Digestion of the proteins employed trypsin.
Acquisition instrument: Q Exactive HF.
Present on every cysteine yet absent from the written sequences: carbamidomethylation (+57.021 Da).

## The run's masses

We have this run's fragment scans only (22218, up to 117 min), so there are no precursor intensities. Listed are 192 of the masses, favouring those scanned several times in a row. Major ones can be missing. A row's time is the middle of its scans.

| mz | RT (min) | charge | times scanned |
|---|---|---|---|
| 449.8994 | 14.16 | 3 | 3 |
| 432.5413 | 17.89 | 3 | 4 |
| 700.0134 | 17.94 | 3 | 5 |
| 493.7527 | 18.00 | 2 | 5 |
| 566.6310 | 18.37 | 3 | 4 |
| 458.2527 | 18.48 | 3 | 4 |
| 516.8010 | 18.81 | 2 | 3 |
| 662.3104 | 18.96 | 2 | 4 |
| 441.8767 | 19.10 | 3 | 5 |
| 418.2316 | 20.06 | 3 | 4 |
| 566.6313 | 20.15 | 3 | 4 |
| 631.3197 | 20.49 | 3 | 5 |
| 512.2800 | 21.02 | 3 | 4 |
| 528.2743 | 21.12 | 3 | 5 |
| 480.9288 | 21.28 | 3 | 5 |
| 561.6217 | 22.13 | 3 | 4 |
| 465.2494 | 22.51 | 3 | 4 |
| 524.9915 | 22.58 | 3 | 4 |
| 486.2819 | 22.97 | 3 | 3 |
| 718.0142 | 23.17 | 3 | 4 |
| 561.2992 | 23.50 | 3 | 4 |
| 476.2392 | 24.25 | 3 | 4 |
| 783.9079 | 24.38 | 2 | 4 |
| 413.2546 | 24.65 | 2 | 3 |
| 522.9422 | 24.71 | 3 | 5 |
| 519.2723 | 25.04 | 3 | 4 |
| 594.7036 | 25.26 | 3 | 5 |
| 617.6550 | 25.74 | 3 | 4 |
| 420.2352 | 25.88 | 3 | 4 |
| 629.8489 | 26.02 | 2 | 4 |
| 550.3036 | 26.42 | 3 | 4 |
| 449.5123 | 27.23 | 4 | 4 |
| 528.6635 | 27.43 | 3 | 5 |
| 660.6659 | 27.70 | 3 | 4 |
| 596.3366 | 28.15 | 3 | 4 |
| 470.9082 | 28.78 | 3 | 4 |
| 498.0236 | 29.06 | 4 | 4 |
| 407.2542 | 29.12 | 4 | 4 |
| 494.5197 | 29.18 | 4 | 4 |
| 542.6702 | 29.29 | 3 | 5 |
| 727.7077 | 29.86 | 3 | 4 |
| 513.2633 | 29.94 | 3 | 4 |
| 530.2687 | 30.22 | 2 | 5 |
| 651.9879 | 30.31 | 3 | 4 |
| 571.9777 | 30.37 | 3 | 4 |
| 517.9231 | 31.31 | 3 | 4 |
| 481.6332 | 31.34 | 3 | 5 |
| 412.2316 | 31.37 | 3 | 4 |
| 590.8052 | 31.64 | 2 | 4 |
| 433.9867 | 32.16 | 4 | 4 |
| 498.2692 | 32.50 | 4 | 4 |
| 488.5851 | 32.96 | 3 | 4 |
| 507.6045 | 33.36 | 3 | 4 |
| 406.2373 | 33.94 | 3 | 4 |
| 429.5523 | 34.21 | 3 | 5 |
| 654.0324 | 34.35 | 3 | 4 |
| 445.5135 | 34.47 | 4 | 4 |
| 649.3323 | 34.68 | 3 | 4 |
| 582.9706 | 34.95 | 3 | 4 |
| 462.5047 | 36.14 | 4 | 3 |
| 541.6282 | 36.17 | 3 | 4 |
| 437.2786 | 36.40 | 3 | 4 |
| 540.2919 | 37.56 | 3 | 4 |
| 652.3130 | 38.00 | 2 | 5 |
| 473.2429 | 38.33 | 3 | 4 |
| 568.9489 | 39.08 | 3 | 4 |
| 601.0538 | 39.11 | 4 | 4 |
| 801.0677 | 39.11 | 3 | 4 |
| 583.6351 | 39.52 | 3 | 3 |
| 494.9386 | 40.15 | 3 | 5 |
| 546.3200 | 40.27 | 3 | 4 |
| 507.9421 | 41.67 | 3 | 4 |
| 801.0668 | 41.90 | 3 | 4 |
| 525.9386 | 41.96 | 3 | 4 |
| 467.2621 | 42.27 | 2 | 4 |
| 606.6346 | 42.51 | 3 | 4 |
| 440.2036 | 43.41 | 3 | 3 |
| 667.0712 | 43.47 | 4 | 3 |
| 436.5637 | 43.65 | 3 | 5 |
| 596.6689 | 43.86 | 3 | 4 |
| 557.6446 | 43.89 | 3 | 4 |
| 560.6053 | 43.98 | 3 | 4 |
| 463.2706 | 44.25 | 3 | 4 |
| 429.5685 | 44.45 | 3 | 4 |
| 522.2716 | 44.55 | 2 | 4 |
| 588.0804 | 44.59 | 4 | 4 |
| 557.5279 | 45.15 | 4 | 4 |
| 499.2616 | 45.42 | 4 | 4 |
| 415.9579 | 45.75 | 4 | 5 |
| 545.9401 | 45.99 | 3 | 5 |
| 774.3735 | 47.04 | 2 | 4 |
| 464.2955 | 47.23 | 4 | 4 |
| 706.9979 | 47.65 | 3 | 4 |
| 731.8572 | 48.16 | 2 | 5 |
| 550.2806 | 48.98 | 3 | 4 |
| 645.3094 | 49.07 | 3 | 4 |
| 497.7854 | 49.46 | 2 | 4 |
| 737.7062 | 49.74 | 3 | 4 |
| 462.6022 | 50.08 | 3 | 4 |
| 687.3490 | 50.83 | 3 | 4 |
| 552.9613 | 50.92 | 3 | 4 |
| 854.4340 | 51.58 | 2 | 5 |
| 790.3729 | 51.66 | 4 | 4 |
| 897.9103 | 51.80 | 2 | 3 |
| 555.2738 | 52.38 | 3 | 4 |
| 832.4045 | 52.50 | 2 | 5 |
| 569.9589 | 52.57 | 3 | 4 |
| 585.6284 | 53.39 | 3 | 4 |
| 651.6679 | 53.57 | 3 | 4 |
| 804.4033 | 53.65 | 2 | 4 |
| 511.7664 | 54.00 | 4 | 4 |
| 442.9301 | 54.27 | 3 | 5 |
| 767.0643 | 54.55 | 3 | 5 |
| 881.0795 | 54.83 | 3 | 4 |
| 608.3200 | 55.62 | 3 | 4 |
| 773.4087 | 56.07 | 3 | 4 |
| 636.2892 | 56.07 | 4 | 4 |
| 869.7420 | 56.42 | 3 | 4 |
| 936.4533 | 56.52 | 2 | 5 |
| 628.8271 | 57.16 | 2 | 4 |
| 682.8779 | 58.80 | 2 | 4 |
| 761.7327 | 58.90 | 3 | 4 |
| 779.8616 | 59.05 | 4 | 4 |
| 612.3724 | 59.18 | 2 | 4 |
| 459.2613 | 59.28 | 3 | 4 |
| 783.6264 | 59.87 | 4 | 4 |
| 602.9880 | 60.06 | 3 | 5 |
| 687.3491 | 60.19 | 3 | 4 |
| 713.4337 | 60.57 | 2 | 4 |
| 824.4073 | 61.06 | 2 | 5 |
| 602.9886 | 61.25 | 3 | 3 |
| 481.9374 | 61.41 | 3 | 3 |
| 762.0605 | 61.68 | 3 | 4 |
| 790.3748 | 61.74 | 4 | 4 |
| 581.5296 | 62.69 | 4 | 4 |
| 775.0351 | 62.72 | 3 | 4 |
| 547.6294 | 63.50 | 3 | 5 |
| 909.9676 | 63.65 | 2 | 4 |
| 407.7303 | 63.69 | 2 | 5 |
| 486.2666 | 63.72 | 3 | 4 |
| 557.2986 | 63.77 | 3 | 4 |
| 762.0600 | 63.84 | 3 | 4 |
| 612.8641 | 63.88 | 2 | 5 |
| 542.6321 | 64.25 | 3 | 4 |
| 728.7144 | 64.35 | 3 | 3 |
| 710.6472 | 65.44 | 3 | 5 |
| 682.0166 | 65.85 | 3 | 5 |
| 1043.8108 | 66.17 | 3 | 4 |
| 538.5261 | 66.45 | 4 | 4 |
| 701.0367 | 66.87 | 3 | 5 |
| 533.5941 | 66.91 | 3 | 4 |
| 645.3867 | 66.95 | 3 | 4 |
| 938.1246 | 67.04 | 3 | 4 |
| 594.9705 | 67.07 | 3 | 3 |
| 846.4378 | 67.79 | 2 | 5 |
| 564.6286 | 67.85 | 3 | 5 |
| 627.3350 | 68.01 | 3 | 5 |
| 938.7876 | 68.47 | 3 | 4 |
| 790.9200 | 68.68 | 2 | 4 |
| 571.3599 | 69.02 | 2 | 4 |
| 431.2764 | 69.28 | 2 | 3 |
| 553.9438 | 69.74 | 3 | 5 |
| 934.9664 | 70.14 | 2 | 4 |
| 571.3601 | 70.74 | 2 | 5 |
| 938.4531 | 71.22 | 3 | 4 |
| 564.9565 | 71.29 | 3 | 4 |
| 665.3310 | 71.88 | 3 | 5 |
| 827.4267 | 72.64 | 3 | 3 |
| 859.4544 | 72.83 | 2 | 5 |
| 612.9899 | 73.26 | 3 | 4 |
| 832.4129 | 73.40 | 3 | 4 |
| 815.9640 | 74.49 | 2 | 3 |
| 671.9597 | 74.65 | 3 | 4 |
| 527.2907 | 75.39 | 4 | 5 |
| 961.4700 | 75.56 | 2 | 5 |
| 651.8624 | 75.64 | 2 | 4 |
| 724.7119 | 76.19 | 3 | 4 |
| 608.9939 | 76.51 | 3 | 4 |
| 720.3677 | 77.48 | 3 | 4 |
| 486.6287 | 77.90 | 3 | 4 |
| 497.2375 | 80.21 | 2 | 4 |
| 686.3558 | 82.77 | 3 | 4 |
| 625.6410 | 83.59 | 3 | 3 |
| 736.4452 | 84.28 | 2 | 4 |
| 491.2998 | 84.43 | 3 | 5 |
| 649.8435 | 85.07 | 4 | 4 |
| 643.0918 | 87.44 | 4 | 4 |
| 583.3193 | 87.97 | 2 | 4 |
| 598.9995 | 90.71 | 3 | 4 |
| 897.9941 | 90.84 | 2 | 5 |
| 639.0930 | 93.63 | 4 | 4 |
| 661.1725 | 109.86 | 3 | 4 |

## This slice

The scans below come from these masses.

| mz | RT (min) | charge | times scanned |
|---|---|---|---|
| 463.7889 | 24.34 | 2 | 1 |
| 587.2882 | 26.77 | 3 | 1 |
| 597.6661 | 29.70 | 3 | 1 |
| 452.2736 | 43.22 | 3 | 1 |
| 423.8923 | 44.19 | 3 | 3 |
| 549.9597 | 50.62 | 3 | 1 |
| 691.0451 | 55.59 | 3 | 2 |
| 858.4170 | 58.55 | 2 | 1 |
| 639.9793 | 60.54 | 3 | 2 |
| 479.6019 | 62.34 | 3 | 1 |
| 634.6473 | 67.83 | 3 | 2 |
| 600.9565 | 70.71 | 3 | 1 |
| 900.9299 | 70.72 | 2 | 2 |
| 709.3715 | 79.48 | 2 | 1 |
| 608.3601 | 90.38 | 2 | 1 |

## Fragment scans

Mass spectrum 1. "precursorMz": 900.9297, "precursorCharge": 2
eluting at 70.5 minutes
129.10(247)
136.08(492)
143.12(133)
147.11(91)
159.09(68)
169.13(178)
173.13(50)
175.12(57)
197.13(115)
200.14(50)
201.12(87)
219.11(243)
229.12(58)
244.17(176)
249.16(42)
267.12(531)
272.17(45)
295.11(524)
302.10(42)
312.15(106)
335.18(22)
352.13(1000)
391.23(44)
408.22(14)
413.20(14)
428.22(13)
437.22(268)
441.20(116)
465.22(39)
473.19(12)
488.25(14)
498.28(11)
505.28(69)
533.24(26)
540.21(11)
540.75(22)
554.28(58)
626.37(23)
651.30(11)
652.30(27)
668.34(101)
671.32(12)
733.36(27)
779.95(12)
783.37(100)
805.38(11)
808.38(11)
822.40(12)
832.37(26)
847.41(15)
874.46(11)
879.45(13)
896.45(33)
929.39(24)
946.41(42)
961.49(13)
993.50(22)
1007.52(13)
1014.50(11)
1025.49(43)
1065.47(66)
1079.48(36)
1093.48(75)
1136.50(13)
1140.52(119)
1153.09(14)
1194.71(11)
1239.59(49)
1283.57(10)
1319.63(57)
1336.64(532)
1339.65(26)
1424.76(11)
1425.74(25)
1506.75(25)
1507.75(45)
Peak annotations:
y1 147.11
y2 244.17
y3 391.23
y4 505.28
y5 668.34
y6 783.37
y7 896.45
y8 1025.49
y9 1140.52
y10 1239.59
y11 1336.64
y13 1506.75
b2 295.11
b3 352.13
b4 465.22
y1-H2O 129.10
y4-NH3 488.25
y11-NH3 1319.63
a2 267.12
a4 437.22
internal-PV-CO 169.13
internal-PV 197.13
internal-ID-CO 201.12
internal-ID 229.12
internal-PVD 312.15
internal-PVDE 441.20
internal-DEID 473.19
internal-DYNF 540.21
internal-PVDEI 554.28
immonium Y 136.08
y13 isotope 1507.75
Candidate sequences:
#1 YMGIPVDEIDYNFPK: 99%

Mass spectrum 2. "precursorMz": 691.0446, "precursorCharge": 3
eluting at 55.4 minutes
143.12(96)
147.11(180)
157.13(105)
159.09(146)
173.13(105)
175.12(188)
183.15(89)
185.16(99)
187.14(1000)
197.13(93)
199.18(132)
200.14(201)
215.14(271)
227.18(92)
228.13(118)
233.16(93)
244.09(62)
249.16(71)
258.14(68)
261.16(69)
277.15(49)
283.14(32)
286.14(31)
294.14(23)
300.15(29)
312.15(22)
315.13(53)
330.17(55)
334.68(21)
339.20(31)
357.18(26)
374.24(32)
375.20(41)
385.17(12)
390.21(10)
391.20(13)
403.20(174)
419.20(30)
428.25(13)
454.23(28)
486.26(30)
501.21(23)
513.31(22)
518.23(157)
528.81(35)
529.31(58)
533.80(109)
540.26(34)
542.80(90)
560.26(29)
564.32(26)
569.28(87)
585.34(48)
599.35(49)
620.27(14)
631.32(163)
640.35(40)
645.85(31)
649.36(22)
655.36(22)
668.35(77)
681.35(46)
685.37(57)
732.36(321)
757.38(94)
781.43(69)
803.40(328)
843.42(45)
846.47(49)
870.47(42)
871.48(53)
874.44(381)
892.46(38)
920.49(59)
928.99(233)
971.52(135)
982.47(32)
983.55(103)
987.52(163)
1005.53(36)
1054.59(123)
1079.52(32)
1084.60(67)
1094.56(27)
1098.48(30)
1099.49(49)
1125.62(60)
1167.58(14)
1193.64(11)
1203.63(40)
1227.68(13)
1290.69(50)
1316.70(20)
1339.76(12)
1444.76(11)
Peak annotations:
y1 175.12
y3 403.20
y4 518.23
y5 631.32
y6 732.36
y7 803.40
y8 874.44
y9 987.52
y15^2 871.48
y16^2 928.99
b2 215.14
b3 330.17
b7 843.42
b8 971.52
b8^2 486.26
b9 1084.60
b9^2 542.80
b10^2 599.35
b12 1339.76
y4-NH3 501.21
b2-H2O 197.13
b3-H2O 312.15
b9-H2O^2 533.80
a2 187.14
internal-IL-CO 199.18
internal-IL 227.18
internal-LRDK 513.31
Candidate sequences:
#1 TIDELRDKILAATIDNNR: 99%

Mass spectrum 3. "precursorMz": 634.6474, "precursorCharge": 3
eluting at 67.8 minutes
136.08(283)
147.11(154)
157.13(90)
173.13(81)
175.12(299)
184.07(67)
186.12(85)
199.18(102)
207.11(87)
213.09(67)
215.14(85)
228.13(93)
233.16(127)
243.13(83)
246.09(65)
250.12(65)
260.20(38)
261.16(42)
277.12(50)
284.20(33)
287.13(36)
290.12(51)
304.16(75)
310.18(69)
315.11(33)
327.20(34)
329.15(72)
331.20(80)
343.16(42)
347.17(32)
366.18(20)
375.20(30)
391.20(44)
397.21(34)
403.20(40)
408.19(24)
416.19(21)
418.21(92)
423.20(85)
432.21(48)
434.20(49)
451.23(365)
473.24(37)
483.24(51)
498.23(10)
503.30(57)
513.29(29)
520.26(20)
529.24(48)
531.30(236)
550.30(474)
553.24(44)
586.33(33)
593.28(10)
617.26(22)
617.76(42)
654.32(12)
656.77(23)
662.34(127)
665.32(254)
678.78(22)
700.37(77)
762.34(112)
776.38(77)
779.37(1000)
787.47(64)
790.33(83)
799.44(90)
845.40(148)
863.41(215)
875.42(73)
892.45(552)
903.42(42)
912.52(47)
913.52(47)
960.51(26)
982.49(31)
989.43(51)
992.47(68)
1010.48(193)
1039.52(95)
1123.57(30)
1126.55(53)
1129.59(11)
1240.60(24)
Peak annotations:
y1 175.12
y2 304.16
y3 451.23
y7 892.45
y8 1039.52
y8^2 520.26
y9 1126.55
y10 1240.60
b4 418.21
b5 531.30
b6 662.34
b7 776.38
b8 863.41
b8^2 432.21
b9 1010.48
y2-NH3 287.13
y3-NH3 434.20
y7-NH3 875.42
b5-H2O 513.29
b8-H2O 845.40
b8-H2O^2 423.20
b9-H2O 992.47
a5 503.30
a9 982.49
internal-AMS 290.12
internal-VND 329.15
internal-NDL 343.16
internal-AMSI 403.20
Candidate sequences:
#1 KAMSIMNSFVNDLFER: 99%

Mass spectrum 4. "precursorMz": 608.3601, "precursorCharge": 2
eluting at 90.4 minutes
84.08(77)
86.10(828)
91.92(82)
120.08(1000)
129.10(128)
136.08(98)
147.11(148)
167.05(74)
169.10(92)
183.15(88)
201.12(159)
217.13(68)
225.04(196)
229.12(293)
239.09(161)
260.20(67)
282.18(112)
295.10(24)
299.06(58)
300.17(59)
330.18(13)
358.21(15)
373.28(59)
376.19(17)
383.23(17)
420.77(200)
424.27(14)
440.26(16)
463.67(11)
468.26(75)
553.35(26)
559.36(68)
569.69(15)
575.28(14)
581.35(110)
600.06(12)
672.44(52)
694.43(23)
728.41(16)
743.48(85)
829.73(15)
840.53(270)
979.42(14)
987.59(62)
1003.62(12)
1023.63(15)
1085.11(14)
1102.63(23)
Peak annotations:
y1 147.11
y2 260.20
y3 373.28
y4 559.36
y5 672.44
y6 743.48
y7 840.53
y7^2 420.77
y8 987.59
y9 1102.63
b2 229.12
b3 376.19
y1-H2O 129.10
a2 201.12
internal-PA 169.10
internal-PAL 282.18
internal-LW 300.17
internal-PALW 468.26
internal-PALWL 581.35
internal-PALWLL 694.43
immonium K-NH3 84.08
immonium L/I 86.10
immonium F 120.08
Candidate sequences:
#1 LDFPALWLLK: 99%

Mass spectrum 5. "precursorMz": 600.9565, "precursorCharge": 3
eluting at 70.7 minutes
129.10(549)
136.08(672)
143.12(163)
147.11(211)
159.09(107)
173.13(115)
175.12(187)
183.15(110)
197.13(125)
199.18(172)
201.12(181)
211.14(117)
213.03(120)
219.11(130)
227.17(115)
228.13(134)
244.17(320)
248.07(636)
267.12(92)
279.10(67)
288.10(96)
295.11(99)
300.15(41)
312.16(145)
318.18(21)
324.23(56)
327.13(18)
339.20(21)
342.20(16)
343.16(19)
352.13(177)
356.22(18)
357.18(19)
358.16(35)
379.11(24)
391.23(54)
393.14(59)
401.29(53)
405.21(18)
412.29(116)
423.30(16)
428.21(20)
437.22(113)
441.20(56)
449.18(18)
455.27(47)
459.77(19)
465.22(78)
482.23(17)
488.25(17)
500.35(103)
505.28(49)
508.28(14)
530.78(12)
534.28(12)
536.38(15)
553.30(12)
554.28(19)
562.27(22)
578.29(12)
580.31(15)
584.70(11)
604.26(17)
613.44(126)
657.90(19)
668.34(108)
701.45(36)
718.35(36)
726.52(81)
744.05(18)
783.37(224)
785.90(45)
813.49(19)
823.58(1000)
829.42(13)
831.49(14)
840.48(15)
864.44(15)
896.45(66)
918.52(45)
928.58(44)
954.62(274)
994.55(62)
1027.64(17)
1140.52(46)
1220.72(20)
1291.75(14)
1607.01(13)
Same neutral mass as scan 1, in a different charge state and at about the same time. Recurring here: that scan's y1, y2, y3, y4, y5, y6, y7 and y9.
Peak annotations:
y1 147.11
y2 244.17
y3 391.23
y4 505.28
y5 668.34
y6 783.37
y7 896.45
y9 1140.52
b2 295.11
b3 352.13
b4 465.22
b5 562.27
y1-H2O 129.10
y4-NH3 488.25
a2 267.12
a4 437.22
a5 534.28
internal-PVD 312.16
internal-DEI 358.16
internal-DYN 393.14
internal-PVDE 441.20
internal-PVDEI 554.28
immonium Y 136.08
Candidate sequences:
#1 YMGIPVDEIDYNFPK: 99%

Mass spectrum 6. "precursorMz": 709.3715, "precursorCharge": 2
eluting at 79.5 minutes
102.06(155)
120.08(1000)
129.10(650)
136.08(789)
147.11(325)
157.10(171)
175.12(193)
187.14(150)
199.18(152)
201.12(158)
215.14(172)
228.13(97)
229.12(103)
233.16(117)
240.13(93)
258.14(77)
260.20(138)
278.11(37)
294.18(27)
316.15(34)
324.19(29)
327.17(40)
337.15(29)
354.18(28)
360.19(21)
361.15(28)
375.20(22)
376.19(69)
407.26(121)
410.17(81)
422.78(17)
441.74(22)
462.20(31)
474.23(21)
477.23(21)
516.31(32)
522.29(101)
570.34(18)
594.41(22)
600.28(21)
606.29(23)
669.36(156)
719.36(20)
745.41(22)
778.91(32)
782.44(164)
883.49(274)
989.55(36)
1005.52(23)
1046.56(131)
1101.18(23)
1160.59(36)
Peak annotations:
y1 147.11
y2 260.20
y3 407.26
y4 522.29
y5 669.36
y6 782.44
y7 883.49
y8 1046.56
y9 1160.59
b2 157.10
b3 258.14
b3-H2O 240.13
b4-H2O 354.18
a2 129.10
internal-TI-CO 187.14
internal-TI 215.14
internal-NY 278.11
internal-IFD 376.19
internal-FDF 410.17
internal-TIFD 477.23
immonium F 120.08
immonium Y 136.08
Candidate sequences:
#1 VGTNYTIFDFLK: 99%

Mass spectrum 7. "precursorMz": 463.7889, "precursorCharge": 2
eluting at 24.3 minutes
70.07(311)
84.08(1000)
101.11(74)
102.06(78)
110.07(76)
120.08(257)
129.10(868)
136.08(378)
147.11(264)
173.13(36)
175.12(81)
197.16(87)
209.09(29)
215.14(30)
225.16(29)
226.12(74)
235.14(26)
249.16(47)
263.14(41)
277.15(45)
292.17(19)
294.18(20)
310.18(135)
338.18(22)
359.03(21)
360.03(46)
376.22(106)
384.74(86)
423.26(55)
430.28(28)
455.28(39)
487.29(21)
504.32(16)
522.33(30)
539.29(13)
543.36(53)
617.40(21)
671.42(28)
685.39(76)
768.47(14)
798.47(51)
Peak annotations: no ion series assigned
Candidate sequences: no reliable match

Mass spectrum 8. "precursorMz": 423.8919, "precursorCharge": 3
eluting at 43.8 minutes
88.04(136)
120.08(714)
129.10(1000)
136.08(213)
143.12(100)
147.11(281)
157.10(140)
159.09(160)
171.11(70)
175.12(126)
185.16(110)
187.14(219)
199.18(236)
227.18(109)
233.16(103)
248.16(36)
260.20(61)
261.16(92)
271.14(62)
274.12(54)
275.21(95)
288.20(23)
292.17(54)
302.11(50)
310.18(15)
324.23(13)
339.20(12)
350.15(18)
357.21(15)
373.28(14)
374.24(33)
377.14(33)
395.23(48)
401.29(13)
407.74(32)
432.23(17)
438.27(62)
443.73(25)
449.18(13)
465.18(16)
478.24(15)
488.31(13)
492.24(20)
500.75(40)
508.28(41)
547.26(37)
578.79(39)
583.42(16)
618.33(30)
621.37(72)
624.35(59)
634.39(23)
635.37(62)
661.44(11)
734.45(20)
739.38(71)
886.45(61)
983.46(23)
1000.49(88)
Peak annotations:
y1 147.11
y2 275.21
y3 438.27
y4 624.35
y5 739.38
y6 886.45
y6^2 443.73
y7 1000.49
y7^2 500.75
y9^2 578.79
b2 171.11
y1-H2O 129.10
y7-NH3 983.46
y7-NH3^2 492.24
a2 143.12
internal-GVN 271.14
internal-NFD 377.14
internal-FDW 449.18
internal-DWY 465.18
immonium D 88.04
immonium F 120.08
immonium Y 136.08
immonium W 159.09
Candidate sequences:
#1 LGVNFDWYKK: 99%

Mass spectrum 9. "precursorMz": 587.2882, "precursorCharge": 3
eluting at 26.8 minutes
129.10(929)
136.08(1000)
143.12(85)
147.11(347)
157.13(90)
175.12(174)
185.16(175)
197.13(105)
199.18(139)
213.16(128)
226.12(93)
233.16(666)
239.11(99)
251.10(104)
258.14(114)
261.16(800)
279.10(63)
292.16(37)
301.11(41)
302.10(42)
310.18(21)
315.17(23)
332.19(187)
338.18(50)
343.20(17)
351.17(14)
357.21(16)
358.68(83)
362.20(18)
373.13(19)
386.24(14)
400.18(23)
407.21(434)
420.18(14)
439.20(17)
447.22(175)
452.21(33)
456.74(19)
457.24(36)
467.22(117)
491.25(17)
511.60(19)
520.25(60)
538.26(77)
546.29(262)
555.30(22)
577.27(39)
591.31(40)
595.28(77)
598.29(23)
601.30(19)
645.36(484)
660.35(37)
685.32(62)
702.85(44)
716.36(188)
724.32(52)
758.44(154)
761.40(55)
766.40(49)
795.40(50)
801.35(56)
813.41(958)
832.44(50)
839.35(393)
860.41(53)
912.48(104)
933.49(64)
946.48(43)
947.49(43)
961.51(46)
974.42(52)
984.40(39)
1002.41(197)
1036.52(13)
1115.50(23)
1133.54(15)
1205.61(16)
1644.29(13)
Peak annotations:
y1 147.11
y3 332.19
y4 447.22
y5 546.29
y6 645.36
y7 758.44
y9 1036.52
b2 239.11
b3 338.18
b4 467.22
b5 538.26
b6 595.28
b7 724.32
b8 839.35
b8^2 420.18
b9 1002.41
b10 1115.50
y1-H2O 129.10
y2-NH3 258.14
y3-NH3 315.17
b5-H2O 520.25
b6-H2O 577.27
b9-H2O 984.40
a9 974.42
internal-DGQ 301.11
internal-GED 302.10
internal-AGED 373.13
internal-VDGQ 400.18
internal-DYIV 491.25
immonium Y 136.08
Candidate sequences:
#1 HTVEAGEDYIVVDGQK: 99%

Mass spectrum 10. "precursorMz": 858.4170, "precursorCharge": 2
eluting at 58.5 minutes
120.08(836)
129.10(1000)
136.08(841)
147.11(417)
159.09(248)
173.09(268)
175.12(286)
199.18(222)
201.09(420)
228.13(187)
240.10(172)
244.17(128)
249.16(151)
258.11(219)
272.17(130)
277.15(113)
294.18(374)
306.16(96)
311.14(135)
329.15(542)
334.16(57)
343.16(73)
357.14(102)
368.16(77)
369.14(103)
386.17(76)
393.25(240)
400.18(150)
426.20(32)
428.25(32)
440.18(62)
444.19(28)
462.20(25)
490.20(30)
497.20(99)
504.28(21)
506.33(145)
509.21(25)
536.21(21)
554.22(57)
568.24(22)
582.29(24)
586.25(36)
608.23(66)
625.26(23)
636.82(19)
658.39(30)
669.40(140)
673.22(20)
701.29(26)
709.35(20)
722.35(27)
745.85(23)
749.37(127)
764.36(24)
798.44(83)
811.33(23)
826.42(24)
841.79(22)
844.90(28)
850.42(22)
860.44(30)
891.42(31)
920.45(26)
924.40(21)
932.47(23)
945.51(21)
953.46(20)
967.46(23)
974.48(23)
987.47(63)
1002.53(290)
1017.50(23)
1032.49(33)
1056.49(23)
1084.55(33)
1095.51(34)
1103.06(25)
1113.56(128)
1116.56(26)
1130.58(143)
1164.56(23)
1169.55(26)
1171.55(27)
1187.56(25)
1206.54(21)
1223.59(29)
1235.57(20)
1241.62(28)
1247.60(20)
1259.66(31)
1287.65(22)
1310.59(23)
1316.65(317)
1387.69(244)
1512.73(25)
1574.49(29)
Peak annotations:
y1 147.11
y2 294.18
y3 393.25
y4 506.33
y5 669.40
y6 798.44
y7 945.51
y8 1002.53
y9 1130.58
y11 1316.65
y12 1387.69
b2 201.09
b3 329.15
b4 400.18
b6 586.25
y1-H2O 129.10
y2-NH3 277.15
y9-NH3 1113.56
y10-H2O 1241.62
y13-H2O^2 749.37
b3-H2O 311.14
b5-NH3 440.18
b6-H2O 568.24
a2 173.09
internal-EQ-H2O 240.10
internal-EQ 258.11
internal-EQAG 386.17
internal-EQGF 462.20
internal-GFEY 497.20
immonium F 120.08
immonium Y 136.08
Candidate sequences:
#1 AEQAGEQGFEYIVFK: 99%

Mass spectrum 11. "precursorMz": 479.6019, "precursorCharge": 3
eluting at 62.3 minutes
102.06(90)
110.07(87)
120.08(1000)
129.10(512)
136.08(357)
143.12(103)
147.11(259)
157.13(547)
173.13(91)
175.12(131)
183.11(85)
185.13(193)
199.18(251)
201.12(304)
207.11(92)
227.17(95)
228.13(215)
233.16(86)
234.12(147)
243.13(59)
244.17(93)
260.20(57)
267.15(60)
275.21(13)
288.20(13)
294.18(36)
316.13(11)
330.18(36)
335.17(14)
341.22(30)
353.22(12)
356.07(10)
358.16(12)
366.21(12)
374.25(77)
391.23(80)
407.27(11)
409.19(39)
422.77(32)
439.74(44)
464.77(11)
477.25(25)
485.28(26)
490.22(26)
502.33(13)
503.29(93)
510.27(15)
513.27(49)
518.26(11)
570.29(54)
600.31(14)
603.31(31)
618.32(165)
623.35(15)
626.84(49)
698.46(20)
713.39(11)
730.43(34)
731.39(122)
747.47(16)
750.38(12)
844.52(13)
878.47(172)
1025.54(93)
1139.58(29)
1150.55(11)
Peak annotations:
y1 147.11
y3 374.25
y4 503.29
y5 618.32
y6^2 366.21
y7 878.47
y7^2 439.74
y8 1025.54
y8^2 513.27
y9 1139.58
y9^2 570.29
y10^2 626.84
b2 185.13
y1-H2O 129.10
y4-H2O 485.28
y5-H2O 600.31
y6-H2O 713.39
a2 157.13
internal-LI-CO 199.18
internal-LI 227.17
internal-IN 228.13
internal-LIN 341.22
internal-LDE 358.16
internal-NFF 409.19
immonium E 102.06
immonium F 120.08
Candidate sequences:
#1 ALINFFLDEARK: 99%

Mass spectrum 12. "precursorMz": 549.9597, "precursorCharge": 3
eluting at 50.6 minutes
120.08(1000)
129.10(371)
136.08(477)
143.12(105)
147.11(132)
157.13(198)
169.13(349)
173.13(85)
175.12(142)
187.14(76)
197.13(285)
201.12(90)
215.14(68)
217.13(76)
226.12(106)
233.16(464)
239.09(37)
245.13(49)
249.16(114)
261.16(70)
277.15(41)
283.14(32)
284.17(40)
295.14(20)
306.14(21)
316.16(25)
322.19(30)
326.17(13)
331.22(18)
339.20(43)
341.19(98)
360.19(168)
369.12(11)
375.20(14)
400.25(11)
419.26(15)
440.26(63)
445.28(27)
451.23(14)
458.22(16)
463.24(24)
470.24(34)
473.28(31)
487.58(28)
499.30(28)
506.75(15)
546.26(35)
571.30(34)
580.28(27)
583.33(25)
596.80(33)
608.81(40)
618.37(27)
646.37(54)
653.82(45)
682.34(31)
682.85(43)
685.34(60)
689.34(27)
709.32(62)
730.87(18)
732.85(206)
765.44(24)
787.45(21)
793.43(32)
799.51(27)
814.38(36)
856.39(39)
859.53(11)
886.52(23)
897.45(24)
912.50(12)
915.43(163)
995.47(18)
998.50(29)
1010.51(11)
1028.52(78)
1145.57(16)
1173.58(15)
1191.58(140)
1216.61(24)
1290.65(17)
Peak annotations: no ion series assigned
Candidate sequences: not identified

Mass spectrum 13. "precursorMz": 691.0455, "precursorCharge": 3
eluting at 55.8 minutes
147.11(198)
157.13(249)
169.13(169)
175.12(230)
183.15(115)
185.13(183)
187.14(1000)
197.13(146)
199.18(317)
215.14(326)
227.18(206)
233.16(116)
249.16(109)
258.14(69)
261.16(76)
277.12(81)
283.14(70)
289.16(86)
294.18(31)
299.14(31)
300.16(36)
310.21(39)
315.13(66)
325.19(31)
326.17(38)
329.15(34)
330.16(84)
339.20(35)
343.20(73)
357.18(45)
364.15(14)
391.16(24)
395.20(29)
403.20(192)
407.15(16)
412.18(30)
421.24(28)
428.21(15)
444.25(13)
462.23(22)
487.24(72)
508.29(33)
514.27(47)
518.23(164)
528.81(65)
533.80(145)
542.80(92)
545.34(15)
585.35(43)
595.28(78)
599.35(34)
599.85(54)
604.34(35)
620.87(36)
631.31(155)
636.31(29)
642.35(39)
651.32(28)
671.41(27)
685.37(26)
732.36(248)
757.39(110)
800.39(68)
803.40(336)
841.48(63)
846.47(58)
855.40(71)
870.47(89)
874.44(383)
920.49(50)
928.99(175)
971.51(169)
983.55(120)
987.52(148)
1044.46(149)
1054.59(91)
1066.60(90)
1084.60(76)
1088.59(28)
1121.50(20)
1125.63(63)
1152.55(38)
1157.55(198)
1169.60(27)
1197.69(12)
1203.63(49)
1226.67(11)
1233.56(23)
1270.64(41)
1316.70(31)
Same precursor as scan 2 and at about the same time. The peaks in common include scan 2's y3, y4, y5, y6, y7, y8, y9 and y16^2.
Peak annotations:
y1 175.12
y2 289.16
y3 403.20
y4 518.23
y5 631.31
y6 732.36
y7 803.40
y8 874.44
y9 987.52
y16^2 928.99
b2 215.14
b3 330.16
b8 971.51
b9 1084.60
b9^2 542.80
b10 1197.69
b10^2 599.35
b2-H2O 197.13
b9-H2O 1066.60
b9-H2O^2 533.80
a2 187.14
prec-NH3^3 685.37
internal-LA-CO 157.13
internal-LA 185.13
internal-IL-CO 199.18
internal-IL 227.18
Candidate sequences:
#1 TIDELRDKILAATIDNNR: 99%

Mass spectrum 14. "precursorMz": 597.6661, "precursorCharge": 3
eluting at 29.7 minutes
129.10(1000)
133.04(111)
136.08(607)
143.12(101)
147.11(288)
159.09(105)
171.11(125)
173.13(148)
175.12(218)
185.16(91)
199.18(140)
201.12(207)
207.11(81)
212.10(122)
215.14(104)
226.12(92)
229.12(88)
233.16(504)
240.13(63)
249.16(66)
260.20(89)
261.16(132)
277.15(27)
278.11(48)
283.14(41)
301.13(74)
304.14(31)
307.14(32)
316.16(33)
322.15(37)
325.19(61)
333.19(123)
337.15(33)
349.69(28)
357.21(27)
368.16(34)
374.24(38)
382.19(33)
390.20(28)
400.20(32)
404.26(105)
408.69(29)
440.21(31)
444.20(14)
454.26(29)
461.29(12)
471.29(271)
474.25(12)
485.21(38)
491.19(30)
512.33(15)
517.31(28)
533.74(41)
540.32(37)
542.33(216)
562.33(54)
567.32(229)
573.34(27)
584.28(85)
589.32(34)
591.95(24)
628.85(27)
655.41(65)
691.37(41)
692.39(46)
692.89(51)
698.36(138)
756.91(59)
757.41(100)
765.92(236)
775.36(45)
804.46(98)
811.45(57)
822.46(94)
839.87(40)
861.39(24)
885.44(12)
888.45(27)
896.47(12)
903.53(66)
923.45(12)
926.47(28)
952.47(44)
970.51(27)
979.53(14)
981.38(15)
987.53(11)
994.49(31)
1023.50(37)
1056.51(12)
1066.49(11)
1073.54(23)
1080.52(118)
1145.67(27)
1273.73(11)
Peak annotations:
y1 147.11
y2 333.19
y3 461.29
y4 562.33
y5 691.37
y6 804.46
y7 903.53
y9 1145.67
y9^2 573.34
y10 1273.73
y12^2 765.92
y13^2 822.46
b2 261.16
b3 390.20
b7 888.45
b8 987.53
y1-H2O 129.10
y2-NH3 316.16
y10-NH3^2 628.85
y11-H2O^2 692.39
y11-NH3^2 692.89
y12-H2O^2 756.91
b8-NH3 970.51
a2 233.16
immonium W 159.09
y12-H2O^2 isotope 757.41
Candidate sequences:
#1 FLEQQNKVLETKWK: 99%

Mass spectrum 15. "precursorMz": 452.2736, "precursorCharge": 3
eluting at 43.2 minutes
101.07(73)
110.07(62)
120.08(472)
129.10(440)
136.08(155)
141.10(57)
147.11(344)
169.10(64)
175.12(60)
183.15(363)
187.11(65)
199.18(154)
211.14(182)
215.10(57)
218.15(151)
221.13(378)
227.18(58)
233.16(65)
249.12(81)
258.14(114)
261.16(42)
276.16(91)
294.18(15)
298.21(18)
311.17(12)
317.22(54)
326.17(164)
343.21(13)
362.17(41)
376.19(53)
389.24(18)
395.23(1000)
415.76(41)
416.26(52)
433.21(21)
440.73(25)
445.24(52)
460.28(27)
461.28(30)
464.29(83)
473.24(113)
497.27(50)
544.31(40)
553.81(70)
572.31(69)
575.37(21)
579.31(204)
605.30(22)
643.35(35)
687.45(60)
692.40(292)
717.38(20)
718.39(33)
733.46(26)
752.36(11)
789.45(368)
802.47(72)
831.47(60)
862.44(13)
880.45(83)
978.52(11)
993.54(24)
Peak annotations: no ion series assigned
Candidate sequences: not identified

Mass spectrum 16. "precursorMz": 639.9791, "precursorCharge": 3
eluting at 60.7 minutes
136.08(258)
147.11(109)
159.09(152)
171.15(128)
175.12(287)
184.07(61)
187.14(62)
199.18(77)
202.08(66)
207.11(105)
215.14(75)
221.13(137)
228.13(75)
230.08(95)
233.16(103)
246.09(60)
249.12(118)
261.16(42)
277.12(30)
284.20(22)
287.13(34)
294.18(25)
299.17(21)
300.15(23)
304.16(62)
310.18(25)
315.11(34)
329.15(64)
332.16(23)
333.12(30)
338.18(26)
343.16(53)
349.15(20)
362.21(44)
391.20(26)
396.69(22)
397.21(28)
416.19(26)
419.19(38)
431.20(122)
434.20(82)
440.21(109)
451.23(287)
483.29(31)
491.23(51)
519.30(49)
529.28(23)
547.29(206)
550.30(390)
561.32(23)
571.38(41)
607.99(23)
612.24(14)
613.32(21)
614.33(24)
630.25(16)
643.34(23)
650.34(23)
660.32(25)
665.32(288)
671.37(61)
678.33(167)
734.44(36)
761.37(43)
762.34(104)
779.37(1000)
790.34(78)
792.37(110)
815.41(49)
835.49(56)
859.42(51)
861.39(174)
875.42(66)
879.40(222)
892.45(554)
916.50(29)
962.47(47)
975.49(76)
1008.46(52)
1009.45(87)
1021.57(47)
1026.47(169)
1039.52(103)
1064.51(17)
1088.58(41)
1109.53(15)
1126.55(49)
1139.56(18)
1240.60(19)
Against scan 3, the neutral mass is about 16.00 Da heavier. The peaks in common include that scan's y1, y2, y3, y7, y8, y9 and y10. Moved by the same mass: scan 3's b4 to 434.20, b5 to 547.29, b6 to 678.33, b7 to 792.37, b8 to 879.40.
Peak annotations:
y1 175.12
y2 304.16
y3 451.23
y7 892.45
y8 1039.52
y9 1126.55
y10 1240.60
b4 434.20
b5 547.29
b6 678.33
b7 792.37
b7^2 396.69
b8 879.40
b8^2 440.21
b9 1026.47
y2-NH3 287.13
y7-NH3 875.42
y9-NH3 1109.53
b4-H2O 416.19
b5-CH4SO 483.29
b5-H2O 529.28
b6-CH4SO 614.33
b6-H2O 660.32
b8-CH4SO 815.41
b8-H2O 861.39
b8-H2O^2 431.20
b9-CH4SO 962.47
b9-H2O 1008.46
b9-NH3 1009.45
a5 519.30
a6 650.34
internal-MNS-H2O 315.11
internal-VND 329.15
internal-SIM 332.16
internal-MNS 333.12
internal-NDL 343.16
internal-NSF 349.15
internal-AM[Oxidation]SI 419.19
Candidate sequences:
#1 KAM[Oxidation]SIMNSFVNDLFER: 99%

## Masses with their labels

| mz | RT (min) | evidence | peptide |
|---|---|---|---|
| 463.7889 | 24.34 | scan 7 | not assigned |
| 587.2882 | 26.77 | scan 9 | HTVEAGEDYIVVDGQK |
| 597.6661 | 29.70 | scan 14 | FLEQQNKVLETKWK |
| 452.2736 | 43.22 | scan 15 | not assigned |
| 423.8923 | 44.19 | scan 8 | LGVNFDWYKK |
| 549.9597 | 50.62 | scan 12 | not assigned |
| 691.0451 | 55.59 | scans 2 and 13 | TIDELRDKILAATIDNNR |
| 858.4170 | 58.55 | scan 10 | AEQAGEQGFEYIVFK |
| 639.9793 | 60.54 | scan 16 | KAM[Oxidation]SIMNSFVNDLFER |
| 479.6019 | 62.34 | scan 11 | ALINFFLDEARK |
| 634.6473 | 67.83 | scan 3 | KAMSIMNSFVNDLFER |
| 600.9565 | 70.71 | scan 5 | YMGIPVDEIDYNFPK |
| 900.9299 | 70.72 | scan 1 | YMGIPVDEIDYNFPK |
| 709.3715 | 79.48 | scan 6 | VGTNYTIFDFLK |
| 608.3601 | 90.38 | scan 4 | LDFPALWLLK |